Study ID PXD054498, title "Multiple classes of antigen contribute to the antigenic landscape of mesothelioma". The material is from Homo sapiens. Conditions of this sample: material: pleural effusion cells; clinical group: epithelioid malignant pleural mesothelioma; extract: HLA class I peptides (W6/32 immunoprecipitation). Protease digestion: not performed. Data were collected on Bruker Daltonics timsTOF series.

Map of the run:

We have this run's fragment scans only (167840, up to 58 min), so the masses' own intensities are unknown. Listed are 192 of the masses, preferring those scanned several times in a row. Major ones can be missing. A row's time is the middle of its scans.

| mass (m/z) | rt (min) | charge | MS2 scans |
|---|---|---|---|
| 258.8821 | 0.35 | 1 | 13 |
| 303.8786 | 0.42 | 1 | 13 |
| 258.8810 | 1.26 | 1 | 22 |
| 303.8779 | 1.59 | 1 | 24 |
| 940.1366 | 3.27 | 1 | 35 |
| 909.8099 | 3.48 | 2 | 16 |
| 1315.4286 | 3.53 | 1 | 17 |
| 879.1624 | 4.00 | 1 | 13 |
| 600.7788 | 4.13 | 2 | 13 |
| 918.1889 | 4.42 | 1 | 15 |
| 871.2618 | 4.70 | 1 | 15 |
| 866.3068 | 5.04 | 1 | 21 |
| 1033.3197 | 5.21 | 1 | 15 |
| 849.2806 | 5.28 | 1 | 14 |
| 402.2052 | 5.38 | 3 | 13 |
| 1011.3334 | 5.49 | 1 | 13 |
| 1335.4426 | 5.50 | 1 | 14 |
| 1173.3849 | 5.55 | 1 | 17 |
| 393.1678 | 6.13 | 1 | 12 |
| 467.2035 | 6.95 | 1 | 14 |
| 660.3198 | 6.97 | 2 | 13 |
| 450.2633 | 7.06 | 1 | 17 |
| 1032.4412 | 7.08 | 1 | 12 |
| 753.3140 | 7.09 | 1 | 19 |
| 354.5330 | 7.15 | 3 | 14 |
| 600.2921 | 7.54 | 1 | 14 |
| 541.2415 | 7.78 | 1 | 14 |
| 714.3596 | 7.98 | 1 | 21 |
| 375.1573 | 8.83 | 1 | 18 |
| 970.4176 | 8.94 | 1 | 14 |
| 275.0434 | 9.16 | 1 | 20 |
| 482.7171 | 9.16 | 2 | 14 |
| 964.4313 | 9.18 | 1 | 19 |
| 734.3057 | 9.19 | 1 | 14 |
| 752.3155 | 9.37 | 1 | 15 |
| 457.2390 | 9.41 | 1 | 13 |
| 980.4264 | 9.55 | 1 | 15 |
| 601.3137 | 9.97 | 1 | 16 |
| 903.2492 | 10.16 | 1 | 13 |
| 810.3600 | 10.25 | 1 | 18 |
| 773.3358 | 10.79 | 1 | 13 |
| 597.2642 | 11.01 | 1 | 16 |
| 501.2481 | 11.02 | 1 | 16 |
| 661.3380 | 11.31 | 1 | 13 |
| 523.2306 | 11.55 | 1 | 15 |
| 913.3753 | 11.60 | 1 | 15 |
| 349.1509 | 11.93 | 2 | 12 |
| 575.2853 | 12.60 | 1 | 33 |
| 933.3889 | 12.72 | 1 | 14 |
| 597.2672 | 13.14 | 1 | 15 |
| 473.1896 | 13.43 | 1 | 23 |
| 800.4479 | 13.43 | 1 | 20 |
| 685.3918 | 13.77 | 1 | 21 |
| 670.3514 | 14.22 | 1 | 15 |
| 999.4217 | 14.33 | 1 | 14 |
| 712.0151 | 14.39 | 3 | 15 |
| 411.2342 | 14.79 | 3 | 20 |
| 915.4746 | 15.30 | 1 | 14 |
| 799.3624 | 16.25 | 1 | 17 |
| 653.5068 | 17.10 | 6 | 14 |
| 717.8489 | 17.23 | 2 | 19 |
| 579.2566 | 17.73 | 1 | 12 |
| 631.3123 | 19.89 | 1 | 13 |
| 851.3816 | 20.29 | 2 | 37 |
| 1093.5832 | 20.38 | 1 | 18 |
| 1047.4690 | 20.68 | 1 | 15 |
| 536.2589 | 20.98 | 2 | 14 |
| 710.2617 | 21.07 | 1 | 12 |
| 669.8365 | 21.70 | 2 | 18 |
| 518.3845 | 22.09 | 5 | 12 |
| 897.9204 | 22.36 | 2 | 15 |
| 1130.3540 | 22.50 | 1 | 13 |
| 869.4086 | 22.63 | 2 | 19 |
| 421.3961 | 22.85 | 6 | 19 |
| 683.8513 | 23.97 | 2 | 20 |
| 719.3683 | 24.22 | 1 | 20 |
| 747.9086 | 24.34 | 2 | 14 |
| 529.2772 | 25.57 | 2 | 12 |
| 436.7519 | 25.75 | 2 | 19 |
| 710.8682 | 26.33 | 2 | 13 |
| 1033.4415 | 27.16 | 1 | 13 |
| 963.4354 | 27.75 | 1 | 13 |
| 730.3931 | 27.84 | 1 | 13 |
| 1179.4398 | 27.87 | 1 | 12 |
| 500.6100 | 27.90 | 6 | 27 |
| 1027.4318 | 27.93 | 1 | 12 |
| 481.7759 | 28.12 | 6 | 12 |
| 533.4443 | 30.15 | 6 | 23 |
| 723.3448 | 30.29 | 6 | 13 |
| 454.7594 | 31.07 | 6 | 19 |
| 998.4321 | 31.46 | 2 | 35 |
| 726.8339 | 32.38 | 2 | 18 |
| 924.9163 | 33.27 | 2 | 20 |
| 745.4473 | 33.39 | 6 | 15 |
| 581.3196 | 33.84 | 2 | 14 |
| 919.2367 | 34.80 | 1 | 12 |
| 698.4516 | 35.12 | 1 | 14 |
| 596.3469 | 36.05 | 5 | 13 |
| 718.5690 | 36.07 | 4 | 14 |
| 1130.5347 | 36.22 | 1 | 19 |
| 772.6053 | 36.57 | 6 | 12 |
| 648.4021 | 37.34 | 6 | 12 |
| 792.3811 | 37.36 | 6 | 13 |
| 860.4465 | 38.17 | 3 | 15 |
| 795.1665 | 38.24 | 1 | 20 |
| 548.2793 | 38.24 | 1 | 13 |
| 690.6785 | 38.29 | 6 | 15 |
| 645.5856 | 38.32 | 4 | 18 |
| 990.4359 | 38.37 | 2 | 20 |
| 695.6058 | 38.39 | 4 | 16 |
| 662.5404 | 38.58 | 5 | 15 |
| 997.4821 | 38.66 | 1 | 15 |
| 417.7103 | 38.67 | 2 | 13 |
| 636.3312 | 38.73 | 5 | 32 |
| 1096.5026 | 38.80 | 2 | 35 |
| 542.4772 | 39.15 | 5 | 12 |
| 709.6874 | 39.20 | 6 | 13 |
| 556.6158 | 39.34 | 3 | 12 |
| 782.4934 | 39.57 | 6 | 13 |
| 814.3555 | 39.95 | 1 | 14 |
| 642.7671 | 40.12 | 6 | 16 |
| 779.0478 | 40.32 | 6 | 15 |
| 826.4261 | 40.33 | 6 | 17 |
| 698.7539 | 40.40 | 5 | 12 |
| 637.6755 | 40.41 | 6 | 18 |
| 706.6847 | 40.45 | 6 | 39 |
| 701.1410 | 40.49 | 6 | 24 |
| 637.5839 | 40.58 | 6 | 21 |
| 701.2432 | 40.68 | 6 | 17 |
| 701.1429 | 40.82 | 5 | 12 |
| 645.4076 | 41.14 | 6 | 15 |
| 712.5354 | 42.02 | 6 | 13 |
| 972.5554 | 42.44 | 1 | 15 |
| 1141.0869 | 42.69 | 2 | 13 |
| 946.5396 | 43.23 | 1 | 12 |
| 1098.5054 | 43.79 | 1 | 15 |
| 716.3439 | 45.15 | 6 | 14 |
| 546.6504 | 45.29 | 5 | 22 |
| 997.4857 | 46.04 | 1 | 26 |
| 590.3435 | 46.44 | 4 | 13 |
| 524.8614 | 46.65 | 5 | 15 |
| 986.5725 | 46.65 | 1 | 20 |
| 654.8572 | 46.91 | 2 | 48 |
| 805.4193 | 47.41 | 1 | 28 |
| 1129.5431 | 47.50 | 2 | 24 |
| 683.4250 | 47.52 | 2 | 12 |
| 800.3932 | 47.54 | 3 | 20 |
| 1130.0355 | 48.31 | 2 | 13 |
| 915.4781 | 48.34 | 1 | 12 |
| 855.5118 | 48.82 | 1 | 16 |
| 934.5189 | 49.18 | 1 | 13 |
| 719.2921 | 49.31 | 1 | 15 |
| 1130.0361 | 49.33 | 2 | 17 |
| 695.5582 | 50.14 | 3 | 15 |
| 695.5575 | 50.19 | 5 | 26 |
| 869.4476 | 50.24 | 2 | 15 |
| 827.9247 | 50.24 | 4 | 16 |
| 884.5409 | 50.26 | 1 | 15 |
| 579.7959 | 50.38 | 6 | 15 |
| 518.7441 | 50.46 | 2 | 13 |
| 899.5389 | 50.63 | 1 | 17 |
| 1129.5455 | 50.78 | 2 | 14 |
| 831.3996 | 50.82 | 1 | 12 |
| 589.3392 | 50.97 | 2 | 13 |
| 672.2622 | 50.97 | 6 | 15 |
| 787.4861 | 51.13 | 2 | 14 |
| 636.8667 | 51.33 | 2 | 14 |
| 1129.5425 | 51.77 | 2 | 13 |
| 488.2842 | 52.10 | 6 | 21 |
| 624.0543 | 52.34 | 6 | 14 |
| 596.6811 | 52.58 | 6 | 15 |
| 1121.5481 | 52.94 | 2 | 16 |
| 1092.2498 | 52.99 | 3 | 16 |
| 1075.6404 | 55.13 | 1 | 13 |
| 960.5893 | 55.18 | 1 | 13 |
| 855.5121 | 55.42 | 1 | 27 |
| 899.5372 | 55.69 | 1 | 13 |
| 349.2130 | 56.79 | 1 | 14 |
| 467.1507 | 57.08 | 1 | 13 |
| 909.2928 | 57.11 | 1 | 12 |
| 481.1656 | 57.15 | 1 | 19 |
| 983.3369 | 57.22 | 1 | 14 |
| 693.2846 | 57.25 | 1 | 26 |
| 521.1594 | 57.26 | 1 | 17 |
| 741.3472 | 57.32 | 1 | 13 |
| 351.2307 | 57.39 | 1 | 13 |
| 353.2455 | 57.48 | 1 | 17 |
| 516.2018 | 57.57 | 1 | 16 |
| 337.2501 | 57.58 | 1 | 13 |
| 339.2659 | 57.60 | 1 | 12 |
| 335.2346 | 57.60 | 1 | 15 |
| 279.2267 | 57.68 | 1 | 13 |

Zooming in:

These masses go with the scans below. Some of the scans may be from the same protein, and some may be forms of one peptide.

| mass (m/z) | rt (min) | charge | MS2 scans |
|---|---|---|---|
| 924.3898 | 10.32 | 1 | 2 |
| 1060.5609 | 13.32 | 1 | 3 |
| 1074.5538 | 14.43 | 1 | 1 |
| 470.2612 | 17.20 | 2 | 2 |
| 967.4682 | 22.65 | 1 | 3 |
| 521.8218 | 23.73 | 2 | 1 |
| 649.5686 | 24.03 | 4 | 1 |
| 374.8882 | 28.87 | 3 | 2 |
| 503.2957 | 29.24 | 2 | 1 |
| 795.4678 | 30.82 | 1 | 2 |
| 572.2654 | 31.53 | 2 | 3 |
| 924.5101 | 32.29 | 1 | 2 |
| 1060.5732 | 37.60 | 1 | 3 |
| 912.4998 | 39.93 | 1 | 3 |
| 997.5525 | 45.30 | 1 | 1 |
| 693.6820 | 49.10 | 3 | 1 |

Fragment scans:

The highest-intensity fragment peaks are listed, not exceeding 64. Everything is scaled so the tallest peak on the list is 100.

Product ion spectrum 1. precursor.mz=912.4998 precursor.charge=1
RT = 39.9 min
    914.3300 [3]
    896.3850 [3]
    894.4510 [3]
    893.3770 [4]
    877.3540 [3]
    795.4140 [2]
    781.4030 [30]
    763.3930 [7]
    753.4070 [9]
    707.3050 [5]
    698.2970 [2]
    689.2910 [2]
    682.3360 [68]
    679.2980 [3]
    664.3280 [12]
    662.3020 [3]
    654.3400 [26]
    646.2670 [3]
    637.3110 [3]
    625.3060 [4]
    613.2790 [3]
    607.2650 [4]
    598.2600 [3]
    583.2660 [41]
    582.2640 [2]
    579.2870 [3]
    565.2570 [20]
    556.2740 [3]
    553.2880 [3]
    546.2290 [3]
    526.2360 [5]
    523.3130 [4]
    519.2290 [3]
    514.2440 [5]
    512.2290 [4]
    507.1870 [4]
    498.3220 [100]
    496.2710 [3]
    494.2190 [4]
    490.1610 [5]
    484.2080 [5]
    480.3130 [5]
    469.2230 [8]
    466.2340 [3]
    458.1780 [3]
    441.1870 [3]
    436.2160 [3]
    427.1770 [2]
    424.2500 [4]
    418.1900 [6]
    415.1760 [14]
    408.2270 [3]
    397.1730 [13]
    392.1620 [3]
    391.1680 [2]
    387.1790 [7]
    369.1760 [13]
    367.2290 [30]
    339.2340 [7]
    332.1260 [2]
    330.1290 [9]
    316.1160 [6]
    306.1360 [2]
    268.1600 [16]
Explained peaks:
y5: 498.3220
b3 +EEG: 316.1160
b4 +V: 415.1760
b5 +P: 512.2290
b6 +A: 583.2660
b7 +V: 682.3360
b8 +V: 781.4030
b4-18: 397.1730
b5-18: 494.2190
b6-18: 565.2570
b7-18: 664.3280
b8-18: 763.3930
a4: 387.1790
a7: 654.3400
a8: 753.4070
int. VPA: 268.1600
int. VPAV: 367.2290
Ranked matches: {"EEGVPAVVI": "99%"}

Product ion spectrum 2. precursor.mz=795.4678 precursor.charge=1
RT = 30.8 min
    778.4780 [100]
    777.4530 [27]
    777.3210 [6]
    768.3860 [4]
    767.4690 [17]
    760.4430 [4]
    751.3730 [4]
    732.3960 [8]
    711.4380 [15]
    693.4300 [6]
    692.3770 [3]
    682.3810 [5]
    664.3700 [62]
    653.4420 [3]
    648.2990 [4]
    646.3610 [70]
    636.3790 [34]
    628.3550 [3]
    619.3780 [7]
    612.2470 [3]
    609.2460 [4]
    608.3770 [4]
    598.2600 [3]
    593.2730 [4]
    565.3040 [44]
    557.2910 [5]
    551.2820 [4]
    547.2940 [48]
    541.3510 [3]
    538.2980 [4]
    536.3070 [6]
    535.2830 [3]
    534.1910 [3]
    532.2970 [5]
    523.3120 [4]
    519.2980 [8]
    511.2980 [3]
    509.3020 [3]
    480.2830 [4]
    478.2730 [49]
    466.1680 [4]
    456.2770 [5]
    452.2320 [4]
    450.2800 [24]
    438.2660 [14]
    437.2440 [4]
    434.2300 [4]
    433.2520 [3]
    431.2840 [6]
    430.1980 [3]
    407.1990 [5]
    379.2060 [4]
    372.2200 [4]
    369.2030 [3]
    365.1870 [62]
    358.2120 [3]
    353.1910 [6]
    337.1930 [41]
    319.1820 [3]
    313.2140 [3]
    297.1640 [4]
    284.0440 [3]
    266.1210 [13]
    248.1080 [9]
Explained peaks:
y4: 431.2840
b3 +HAG: 266.1210
b4 +V: 365.1870
b5 +I: 478.2730
b6 +S: 565.3040
b7 +V: 664.3700
b6-18: 547.2940
b7-18: 646.3610
a4: 337.1930
a5: 450.2800
a7: 636.3790
prec-18: 777.4530
Ranked matches: {"HAGVISVL": "98%"}

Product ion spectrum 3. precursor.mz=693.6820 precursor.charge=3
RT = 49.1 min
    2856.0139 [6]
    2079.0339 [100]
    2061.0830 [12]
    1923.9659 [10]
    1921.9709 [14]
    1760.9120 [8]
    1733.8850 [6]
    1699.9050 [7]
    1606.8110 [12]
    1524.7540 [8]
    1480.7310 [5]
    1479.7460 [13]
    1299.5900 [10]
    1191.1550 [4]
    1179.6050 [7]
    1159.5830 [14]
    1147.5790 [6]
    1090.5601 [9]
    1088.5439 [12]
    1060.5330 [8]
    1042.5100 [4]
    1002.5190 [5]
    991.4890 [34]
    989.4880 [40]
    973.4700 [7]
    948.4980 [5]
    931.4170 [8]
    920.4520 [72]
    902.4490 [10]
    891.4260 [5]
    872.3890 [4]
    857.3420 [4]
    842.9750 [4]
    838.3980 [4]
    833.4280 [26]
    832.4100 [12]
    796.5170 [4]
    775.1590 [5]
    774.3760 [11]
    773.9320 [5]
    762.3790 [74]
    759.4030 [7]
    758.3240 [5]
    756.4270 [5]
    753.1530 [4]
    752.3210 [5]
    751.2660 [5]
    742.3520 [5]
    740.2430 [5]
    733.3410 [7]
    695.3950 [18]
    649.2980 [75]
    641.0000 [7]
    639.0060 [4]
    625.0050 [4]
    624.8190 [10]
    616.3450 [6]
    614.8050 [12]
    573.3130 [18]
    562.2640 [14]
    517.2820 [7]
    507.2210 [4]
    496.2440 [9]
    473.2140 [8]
Explained peaks:
y4: 562.2640
y5 +S: 649.2980
y6 +L: 762.3790
y7 +A: 833.4280
y8 +S: 920.4520
y9 +A: 991.4890
y9(2+): 496.2440
y10 +V: 1090.5601
y11 +G: 1147.5790
y12(2+) +T: 624.8190
y15 +KMV: 1606.8110
y17(3+) +WQ: 641.0000
b4: 473.2140
b9: 989.4880
b10 +V: 1088.5439
b11 +A: 1159.5830
b15(2+): 759.4030
b17 +SR: 1760.9120
b18 +Y: 1923.9659
y8-18: 902.4490
y9-18: 973.4700
b12-18(2+): 614.8050
prec: 2079.0339
Ranked matches: {"ASWQKMVTGVASALSSRYH": "99%"}

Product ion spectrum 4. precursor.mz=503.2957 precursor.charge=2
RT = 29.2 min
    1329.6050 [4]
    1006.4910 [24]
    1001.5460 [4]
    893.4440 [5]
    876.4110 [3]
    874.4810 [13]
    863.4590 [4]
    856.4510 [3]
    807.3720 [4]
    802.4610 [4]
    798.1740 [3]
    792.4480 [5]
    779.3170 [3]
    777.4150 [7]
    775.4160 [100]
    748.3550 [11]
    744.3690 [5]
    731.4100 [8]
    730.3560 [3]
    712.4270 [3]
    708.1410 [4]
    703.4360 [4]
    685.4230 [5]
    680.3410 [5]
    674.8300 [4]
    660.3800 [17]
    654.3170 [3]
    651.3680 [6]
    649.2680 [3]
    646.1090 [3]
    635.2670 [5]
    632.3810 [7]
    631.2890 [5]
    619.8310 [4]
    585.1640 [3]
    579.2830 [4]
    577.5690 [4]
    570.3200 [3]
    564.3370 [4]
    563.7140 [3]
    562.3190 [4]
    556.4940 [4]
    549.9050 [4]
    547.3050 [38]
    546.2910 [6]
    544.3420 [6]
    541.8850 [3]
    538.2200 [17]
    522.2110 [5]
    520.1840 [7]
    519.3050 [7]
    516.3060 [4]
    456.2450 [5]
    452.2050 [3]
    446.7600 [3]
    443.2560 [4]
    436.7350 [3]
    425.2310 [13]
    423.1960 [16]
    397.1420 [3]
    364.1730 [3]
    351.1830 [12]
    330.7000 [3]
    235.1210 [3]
Explained peaks:
y7: 792.4480
b3 +GRH: 351.1830
b5 +PV: 547.3050
b6 +I: 660.3800
b6(2+): 330.7000
b7 +D: 775.4160
b8 +V: 874.4810
b8-18: 856.4510
a5: 519.3050
int. PVID: 425.2310
Ranked matches: {"GRHPVIDVL": "99%"}

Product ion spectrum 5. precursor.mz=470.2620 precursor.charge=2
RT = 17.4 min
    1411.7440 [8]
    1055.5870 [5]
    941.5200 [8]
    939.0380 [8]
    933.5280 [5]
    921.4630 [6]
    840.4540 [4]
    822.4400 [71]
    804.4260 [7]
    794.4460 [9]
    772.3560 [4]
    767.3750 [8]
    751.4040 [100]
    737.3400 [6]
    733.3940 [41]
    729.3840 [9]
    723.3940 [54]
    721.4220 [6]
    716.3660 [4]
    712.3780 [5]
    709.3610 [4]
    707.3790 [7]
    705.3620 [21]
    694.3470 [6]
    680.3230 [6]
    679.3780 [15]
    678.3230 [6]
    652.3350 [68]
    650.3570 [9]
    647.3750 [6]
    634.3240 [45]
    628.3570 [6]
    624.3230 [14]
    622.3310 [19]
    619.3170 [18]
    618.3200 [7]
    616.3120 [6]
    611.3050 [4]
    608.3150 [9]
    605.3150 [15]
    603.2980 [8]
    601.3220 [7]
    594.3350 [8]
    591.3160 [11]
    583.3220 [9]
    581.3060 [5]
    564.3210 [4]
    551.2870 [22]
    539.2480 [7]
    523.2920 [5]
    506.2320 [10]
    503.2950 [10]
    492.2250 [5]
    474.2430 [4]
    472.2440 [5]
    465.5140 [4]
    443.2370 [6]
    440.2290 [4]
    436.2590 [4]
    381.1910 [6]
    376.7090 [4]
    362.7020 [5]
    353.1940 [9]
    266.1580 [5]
Explained peaks:
b2 +KH: 266.1580
b3 +D: 381.1910
b5 +GI: 551.2870
b6 +T: 652.3350
b7 +V: 751.4040
b8 +A: 822.4400
b6-18: 634.3240
b7-18: 733.3940
b8-18: 804.4260
a3: 353.1940
a5: 523.2920
a8: 794.4460
Ranked matches: {"KHDGITVAV": "99%"}

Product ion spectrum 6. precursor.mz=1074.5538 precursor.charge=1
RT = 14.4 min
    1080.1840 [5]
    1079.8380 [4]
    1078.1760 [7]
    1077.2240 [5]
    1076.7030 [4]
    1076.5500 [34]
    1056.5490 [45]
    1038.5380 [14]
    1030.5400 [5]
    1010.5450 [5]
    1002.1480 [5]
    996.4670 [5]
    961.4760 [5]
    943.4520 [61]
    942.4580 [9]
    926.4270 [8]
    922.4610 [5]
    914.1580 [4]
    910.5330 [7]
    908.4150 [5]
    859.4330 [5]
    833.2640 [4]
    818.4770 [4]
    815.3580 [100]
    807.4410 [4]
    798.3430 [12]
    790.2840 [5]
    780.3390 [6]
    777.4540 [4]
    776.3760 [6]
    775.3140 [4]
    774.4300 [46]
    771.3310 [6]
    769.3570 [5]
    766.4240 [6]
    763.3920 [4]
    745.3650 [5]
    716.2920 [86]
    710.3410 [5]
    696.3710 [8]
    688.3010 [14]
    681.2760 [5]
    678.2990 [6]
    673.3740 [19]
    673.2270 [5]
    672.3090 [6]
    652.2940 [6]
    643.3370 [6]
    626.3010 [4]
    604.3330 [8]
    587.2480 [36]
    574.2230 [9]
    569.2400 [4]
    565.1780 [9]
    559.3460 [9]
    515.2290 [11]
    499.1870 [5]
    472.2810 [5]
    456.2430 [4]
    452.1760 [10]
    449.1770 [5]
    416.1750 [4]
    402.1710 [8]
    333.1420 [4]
Explained peaks:
y5: 559.3460
y6 +N: 673.3740
y7 +T: 774.4300
b3 +YHT: 402.1710
b5 +NA: 587.2480
b6 +E: 716.2920
b7 +V: 815.3580
b8 +K: 943.4520
b4-17: 499.1870
b5-18: 569.2400
b7-17: 798.3430
b8-17: 926.4270
a6: 688.3010
prec-18: 1056.5490
int. TNAE: 416.1750
Ranked matches: {"YHTNAEVKL": "99%"}

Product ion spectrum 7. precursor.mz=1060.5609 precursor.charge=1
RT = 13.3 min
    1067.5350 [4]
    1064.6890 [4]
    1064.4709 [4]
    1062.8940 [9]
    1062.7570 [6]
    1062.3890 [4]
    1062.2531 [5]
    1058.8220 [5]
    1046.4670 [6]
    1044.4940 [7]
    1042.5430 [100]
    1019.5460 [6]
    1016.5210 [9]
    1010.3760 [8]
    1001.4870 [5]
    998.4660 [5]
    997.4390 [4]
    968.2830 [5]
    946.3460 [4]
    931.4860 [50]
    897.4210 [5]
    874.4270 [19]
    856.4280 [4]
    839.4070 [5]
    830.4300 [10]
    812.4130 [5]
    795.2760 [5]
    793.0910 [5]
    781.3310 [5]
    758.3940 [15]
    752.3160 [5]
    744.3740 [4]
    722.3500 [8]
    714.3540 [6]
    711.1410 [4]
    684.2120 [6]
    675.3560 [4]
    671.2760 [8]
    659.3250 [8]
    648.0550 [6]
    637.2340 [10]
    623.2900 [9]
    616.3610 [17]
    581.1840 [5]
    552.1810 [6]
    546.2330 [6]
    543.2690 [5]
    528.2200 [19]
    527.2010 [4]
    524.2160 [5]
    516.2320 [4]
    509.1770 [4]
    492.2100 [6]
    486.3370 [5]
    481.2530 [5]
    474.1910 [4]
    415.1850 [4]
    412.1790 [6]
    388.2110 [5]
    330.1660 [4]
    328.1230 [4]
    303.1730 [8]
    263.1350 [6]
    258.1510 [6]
Explained peaks:
y2 +QR: 303.1730
y5 +TLV: 616.3610
y8 +VSE: 931.4860
b5: 546.2330
b6 +L: 659.3250
b7 +V: 758.3940
b5-18: 528.2200
prec-18: 1042.5430
Ranked matches: {"EVSETLVQR": "98%"}

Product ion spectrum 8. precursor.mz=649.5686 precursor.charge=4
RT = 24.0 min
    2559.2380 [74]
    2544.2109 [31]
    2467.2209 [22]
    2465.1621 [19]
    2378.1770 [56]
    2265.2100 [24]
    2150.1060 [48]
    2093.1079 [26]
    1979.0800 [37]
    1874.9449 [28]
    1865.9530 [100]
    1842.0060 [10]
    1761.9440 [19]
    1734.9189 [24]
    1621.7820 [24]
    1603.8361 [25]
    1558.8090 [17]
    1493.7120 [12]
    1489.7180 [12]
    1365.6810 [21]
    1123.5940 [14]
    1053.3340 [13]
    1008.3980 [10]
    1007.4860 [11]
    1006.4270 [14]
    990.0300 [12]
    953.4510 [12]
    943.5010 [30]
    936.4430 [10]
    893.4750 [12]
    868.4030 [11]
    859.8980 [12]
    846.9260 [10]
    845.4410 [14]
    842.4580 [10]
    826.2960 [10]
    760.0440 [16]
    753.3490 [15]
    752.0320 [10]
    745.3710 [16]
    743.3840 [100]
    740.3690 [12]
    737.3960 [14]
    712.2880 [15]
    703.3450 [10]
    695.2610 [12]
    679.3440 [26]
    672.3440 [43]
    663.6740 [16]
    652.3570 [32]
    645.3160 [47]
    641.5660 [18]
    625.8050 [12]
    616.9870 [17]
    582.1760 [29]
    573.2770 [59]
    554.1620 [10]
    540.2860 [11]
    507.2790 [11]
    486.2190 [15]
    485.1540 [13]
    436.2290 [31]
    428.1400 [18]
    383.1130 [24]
Explained peaks:
y4: 436.2290
y5 +H: 573.2770
y6 +V: 672.3440
y7 +A: 743.3840
y8 +V: 842.4580
y9 +T: 943.5010
y13: 1365.6810
y16 +IQK: 1734.9189
y17 +M: 1865.9530
y18 +I: 1979.0800
y18(2+): 990.0300
y19 +N: 2093.1079
y20 +G: 2150.1060
y15-18: 1603.8361
y21-18(2+): 1123.5940
b4-18: 428.1400
b5-18: 485.1540
b7-18: 712.2880
b16-18(2+): 868.4030
b18-18(2+): 953.4510
prec-17(4+): 645.3160
Ranked matches: {"ESDNGNIMIQKHDGITVAVHKMAS": "99%"}

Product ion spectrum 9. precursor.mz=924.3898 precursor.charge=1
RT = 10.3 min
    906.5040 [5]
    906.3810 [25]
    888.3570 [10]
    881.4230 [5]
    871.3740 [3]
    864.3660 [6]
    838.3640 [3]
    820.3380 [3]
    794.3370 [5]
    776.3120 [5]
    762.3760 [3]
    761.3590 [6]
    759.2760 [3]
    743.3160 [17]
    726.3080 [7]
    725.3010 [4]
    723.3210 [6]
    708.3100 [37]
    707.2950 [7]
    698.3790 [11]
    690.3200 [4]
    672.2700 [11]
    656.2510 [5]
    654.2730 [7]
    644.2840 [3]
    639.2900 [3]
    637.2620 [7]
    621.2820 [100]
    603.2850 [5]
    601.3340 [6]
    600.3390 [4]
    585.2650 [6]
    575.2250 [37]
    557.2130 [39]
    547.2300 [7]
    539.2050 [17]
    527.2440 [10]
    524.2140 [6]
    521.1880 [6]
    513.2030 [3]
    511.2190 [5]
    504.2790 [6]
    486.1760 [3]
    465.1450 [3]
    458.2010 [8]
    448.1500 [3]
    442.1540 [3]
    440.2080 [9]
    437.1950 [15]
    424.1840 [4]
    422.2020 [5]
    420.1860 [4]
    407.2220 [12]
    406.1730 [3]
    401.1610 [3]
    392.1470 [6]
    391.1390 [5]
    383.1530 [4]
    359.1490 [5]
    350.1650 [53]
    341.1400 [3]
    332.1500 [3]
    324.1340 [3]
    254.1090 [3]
Explained peaks:
y3 +PAY: 350.1650
y4 +S: 437.1950
y5 +S: 524.2140
y6 +P: 621.2820
y7 +S: 708.3100
b4: 401.1610
b6 +SS: 575.2250
b7 +P: 672.2700
b8 +A: 743.3160
y3-18: 332.1500
y6-18: 603.2850
b4-18: 383.1530
b6-18: 557.2130
b7-18: 654.2730
b8-18: 725.3010
a6: 547.2300
a7: 644.2840
prec-18: 906.3810
int. SPSS: 359.1490
int. PSSPA: 440.2080
Ranked matches: {"SESPSSPAY": "99%"}

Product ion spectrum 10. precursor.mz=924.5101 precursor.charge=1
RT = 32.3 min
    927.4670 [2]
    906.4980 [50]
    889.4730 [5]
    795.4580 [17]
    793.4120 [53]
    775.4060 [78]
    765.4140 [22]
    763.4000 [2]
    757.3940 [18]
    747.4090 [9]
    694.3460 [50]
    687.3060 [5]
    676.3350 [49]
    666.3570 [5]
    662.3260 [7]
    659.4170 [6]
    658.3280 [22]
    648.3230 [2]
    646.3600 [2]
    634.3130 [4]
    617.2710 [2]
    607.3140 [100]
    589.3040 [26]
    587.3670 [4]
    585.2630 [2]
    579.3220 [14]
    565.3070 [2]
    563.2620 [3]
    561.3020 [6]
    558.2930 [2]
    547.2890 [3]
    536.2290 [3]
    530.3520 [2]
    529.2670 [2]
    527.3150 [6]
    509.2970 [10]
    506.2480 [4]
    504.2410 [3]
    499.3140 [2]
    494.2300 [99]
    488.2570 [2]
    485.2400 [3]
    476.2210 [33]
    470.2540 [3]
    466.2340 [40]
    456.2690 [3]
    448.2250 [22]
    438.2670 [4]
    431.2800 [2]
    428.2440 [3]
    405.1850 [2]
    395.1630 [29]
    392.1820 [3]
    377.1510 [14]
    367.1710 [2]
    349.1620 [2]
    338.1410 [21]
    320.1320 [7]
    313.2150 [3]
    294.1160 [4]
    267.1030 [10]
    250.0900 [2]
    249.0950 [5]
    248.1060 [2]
Relative to scan 2, this peptide measures about 129.04 Da heavier. The peaks in common include that scan's y4. Shifted by that mass: scan 2's b3 to 395.1630 (b4 here), b4 to 494.2300 (b5 here), b5 to 607.3140 (b6 here), b6 to 694.3460 (b7 here), b7 to 793.4120 (b8 here).
Explained peaks:
y4: 431.2800
y5 +V: 530.3520
y6 +G: 587.3670
y8 +HA: 795.4580
b2 +EH: 267.1030
b3 +A: 338.1410
b4 +G: 395.1630
b5 +V: 494.2300
b6 +I: 607.3140
b7 +S: 694.3460
b8 +V: 793.4120
b4-18: 377.1510
b5-18: 476.2210
b6-18: 589.3040
b7-18: 676.3350
b8-18: 775.4060
a4: 367.1710
a5: 466.2340
a6: 579.3220
a7: 666.3570
a8: 765.4140
prec-18: 906.4980
Ranked matches: {"EHAGVISVL": "99%"}

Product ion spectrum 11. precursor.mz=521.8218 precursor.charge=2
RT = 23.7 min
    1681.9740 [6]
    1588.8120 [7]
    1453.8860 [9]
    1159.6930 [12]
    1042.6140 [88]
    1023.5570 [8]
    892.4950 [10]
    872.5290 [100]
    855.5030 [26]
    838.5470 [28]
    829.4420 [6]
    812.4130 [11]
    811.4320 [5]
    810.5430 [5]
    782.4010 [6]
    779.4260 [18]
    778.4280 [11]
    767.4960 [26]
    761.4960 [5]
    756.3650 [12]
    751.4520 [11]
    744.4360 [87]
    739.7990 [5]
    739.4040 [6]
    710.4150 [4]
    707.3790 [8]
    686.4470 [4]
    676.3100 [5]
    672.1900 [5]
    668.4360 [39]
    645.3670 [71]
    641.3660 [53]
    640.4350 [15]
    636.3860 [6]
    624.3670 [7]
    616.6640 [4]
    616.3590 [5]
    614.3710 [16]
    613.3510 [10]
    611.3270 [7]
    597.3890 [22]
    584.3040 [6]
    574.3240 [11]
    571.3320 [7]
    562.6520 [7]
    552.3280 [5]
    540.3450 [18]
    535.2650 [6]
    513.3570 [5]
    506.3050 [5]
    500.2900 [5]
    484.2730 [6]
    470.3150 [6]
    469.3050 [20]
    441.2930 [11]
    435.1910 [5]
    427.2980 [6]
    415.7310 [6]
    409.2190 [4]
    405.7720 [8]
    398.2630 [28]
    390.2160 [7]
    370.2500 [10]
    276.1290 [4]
Explained peaks:
y2 +AW: 276.1290
y5 +KGL: 574.3240
y6 +A: 645.3670
y7 +V: 744.4360
y8 +K: 872.5290
b4: 398.2630
b5 +A: 469.3050
b6 +K: 597.3890
b8 +GL: 767.4960
b9 +A: 838.5470
y8-17: 855.5030
b7-18: 636.3860
a9: 810.5430
prec: 1042.6140
int. KVAK: 427.2980
b5 isotope: 470.3150
Ranked matches: {"AVKVAKGLAW": "99%"}

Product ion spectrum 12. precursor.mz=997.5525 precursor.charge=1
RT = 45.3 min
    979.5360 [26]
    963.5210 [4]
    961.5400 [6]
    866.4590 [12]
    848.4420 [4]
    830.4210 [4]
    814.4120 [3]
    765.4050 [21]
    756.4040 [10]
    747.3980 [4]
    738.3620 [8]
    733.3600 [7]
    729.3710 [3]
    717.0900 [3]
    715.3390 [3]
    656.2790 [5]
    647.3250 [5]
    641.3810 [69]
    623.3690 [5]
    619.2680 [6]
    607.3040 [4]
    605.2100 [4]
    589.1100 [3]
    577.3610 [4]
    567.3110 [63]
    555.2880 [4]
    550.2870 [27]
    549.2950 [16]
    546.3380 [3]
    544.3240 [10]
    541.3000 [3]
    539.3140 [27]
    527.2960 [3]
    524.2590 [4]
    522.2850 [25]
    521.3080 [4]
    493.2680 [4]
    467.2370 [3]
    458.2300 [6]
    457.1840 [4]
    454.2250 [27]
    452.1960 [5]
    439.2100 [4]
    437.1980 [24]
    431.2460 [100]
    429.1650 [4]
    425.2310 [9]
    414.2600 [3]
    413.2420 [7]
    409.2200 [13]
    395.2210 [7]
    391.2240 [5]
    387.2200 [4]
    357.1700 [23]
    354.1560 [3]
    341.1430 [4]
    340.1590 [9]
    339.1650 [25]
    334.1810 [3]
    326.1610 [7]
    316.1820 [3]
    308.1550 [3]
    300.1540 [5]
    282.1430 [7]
Explained peaks:
y4: 431.2460
y5 +L: 544.3240
y6 +P: 641.3810
y7 +D: 756.4040
b3 +QLD: 357.1700
b4 +P: 454.2250
b5 +L: 567.3110
b7 +PT: 765.4050
b8 +T: 866.4590
y3-18: 316.1820
y4-18: 413.2420
y6-18: 623.3690
b4-17: 437.1980
b5-18: 549.2950
b5-17: 550.2870
b6-17: 647.3250
b7-18: 747.3980
b8-18: 848.4420
a5: 539.3140
prec-18: 979.5360
int. PTT-18: 282.1430
int. PTT: 300.1540
Ranked matches: {"QLDPLPTTL": "99%"}

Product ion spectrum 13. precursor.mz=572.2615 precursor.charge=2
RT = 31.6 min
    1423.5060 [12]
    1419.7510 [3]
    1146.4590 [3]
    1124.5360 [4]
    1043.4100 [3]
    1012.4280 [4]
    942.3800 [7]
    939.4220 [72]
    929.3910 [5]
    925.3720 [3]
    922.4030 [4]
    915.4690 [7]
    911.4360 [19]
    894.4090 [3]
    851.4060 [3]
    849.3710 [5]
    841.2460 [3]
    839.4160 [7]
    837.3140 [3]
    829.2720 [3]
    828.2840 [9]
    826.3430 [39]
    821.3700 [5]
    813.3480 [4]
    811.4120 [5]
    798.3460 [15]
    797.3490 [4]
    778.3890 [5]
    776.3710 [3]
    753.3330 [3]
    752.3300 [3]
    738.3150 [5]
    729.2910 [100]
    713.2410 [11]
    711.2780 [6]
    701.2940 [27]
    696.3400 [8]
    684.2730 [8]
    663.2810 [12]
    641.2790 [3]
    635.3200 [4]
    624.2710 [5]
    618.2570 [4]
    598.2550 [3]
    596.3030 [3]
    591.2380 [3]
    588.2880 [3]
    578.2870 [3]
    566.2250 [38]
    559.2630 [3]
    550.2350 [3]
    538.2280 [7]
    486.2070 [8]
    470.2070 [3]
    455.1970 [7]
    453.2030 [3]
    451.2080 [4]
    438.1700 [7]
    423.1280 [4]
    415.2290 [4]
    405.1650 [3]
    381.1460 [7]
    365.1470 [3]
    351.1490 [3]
Explained peaks:
y3 +PIW: 415.2290
y4 +Y: 578.2870
b3 +DQH: 381.1460
b4 +G: 438.1700
b5 +Q: 566.2250
b6 +Y: 729.2910
b6(2+): 365.1470
b7 +P: 826.3430
b8 +I: 939.4220
b8(2+): 470.2070
b6-18: 711.2780
b7-17(2+): 405.1650
b8-17: 922.4030
a5: 538.2280
a6: 701.2940
a7: 798.3460
a8: 911.4360
int. HGQY: 486.2070
Ranked matches: {"DQHGQYPIW": "99%"}

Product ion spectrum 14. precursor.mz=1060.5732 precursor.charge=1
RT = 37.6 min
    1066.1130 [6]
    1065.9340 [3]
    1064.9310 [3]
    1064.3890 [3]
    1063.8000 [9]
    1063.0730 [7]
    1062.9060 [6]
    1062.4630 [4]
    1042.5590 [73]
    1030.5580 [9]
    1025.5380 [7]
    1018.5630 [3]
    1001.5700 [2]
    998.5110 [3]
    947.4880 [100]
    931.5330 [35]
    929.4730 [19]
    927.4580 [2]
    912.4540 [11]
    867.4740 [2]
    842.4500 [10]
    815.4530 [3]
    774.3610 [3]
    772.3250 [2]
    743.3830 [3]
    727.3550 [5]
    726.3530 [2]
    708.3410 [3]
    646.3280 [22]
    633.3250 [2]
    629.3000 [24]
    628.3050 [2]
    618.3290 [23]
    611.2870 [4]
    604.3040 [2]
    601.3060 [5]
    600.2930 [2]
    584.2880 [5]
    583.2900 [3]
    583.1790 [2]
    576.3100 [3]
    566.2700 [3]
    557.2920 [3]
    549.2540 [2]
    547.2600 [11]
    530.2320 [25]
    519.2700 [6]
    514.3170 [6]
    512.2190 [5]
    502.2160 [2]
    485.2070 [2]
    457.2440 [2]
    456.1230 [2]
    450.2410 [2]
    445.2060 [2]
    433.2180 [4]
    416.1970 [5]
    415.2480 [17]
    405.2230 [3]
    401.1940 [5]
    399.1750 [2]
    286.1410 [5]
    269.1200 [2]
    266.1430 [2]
Explained peaks:
y4: 415.2480
y5 +V: 514.3170
y8 +RFN: 931.5330
b3 +ERF: 433.2180
b4 +N: 547.2600
b5 +V: 646.3280
b6 +P: 743.3830
b7 +V: 842.4500
b8 +S: 929.4730
b4-17: 530.2320
b5-17: 629.3000
b6-17: 726.3530
b8-17: 912.4540
a3: 405.2230
a4: 519.2700
a5: 618.3290
prec-18: 1042.5590
Ranked matches: {"ERFNVPVSL": "99%"}

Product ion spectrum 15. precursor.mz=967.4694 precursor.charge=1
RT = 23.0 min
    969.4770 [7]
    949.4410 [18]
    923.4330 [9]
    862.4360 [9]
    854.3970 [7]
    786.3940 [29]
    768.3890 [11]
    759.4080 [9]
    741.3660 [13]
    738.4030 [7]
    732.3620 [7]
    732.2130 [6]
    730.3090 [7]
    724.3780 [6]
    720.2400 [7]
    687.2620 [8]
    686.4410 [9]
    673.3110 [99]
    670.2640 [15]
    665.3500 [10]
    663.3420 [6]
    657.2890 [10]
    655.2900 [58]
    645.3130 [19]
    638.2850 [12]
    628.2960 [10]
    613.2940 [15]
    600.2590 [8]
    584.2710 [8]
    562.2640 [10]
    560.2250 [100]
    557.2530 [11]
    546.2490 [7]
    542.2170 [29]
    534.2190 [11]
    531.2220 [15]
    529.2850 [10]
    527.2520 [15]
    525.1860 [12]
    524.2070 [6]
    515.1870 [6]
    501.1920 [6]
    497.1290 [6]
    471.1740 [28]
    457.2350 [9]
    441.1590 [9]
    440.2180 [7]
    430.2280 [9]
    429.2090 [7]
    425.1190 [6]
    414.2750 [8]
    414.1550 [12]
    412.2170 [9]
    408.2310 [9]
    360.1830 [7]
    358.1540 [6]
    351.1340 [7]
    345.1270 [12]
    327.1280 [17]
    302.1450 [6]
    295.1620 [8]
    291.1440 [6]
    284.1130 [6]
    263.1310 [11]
Explained peaks:
y2 +IY: 295.1620
b3 +SEQ: 345.1270
b6 +SGA: 560.2250
b7 +I: 673.3110
b8 +I: 786.3940
y8-18: 862.4360
b4-18: 414.1550
b5-18: 471.1740
b6-18: 542.2170
b7-18: 655.2900
b8-18: 768.3890
a7: 645.3130
prec-18: 949.4410
Ranked matches: {"SEQSGAIIY": "99%"}

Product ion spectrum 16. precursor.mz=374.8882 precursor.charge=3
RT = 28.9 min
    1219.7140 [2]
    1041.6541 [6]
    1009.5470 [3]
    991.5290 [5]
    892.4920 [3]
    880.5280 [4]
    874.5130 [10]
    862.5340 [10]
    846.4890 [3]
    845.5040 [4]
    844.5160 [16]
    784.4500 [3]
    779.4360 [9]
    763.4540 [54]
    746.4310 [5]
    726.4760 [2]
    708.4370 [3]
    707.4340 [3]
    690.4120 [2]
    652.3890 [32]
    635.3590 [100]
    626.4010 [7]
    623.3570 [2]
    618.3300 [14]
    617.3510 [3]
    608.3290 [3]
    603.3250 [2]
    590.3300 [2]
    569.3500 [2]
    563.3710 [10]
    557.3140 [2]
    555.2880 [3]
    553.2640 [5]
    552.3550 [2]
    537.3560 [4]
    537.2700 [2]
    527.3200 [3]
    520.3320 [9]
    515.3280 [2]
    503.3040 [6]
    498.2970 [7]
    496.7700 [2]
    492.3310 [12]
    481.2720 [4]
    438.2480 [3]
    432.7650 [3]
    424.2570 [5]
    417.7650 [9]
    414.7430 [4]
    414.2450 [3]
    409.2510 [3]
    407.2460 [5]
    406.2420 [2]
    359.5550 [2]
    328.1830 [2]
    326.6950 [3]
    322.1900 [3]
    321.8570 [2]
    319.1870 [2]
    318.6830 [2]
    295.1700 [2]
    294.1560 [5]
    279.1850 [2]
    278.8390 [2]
Explained peaks:
y5: 603.3250
b2 +HR: 294.1560
b3 +L: 407.2460
b4 +L: 520.3320
b5 +D: 635.3590
b6 +K: 763.4540
b7 +V: 862.5340
b8 +E: 991.5290
y7-18(2+): 406.2420
b4-17: 503.3040
b5-18: 617.3510
b5-17: 618.3300
b6-17: 746.4310
b7-18: 844.5160
b7-17: 845.5040
a4: 492.3310
int. RLLD: 498.2970
Ranked matches: {"HRLLDKVEL": "90%"}

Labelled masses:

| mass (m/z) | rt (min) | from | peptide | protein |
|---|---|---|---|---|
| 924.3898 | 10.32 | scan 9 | SESPSSPAY | SH2D3C |
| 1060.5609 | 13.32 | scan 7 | EVSETLVQR | SH2D3C |
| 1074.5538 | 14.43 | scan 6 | YHTNAEVKL | SH2D3C |
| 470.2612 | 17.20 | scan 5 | KHDGITVAV | LAMTOR5 |
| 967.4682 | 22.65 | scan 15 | SEQSGAIIY | SH2D3C |
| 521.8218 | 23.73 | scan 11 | AVKVAKGLAW | LLPH |
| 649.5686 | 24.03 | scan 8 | ESDNGNIMIQKHDGITVAVHKMAS | LAMTOR5 |
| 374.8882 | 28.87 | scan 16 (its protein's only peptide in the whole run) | HRLLDKVEL | MPC2 (rests on one peptide) |
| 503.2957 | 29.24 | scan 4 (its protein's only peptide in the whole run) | GRHPVIDVL | MSH3 (rests on one peptide) |
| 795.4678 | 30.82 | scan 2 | HAGVISVL | LAMTOR5 |
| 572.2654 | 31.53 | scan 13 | DQHGQYPIW | LLPH |
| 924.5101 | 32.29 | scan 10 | EHAGVISVL | LAMTOR5 |
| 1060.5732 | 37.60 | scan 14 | ERFNVPVSL | SARNP |
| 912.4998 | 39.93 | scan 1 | EEGVPAVVI | LCP1 |
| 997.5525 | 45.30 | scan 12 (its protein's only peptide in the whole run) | QLDPLPTTL | SMARCAL1 (rests on one peptide) |
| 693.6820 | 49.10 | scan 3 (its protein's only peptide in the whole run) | ASWQKMVTGVASALSSRYH | HBG2 (or a close relative) (rests on one peptide) |

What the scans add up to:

- Scans 2, 5, 8 and 10: 4 peptides of Ragulator complex protein LAMTOR5 (LAMTOR5, O43504). These scans cover residues 40-48 and 68-91 of its 91 residues.
- Scans 6, 7, 9 and 15: 4 peptides of SH2 domain-containing protein 3C (SH2D3C, Q8N5H7). These scans cover residues 228-236, 308-316, 411-419 and 793-801 of its 860 residues.
- Scans 11 and 13: 2 peptides of Protein LLP homolog (LLPH, Q9BRT6). These scans cover residues 88-96 and 120-129 of its 129 residues.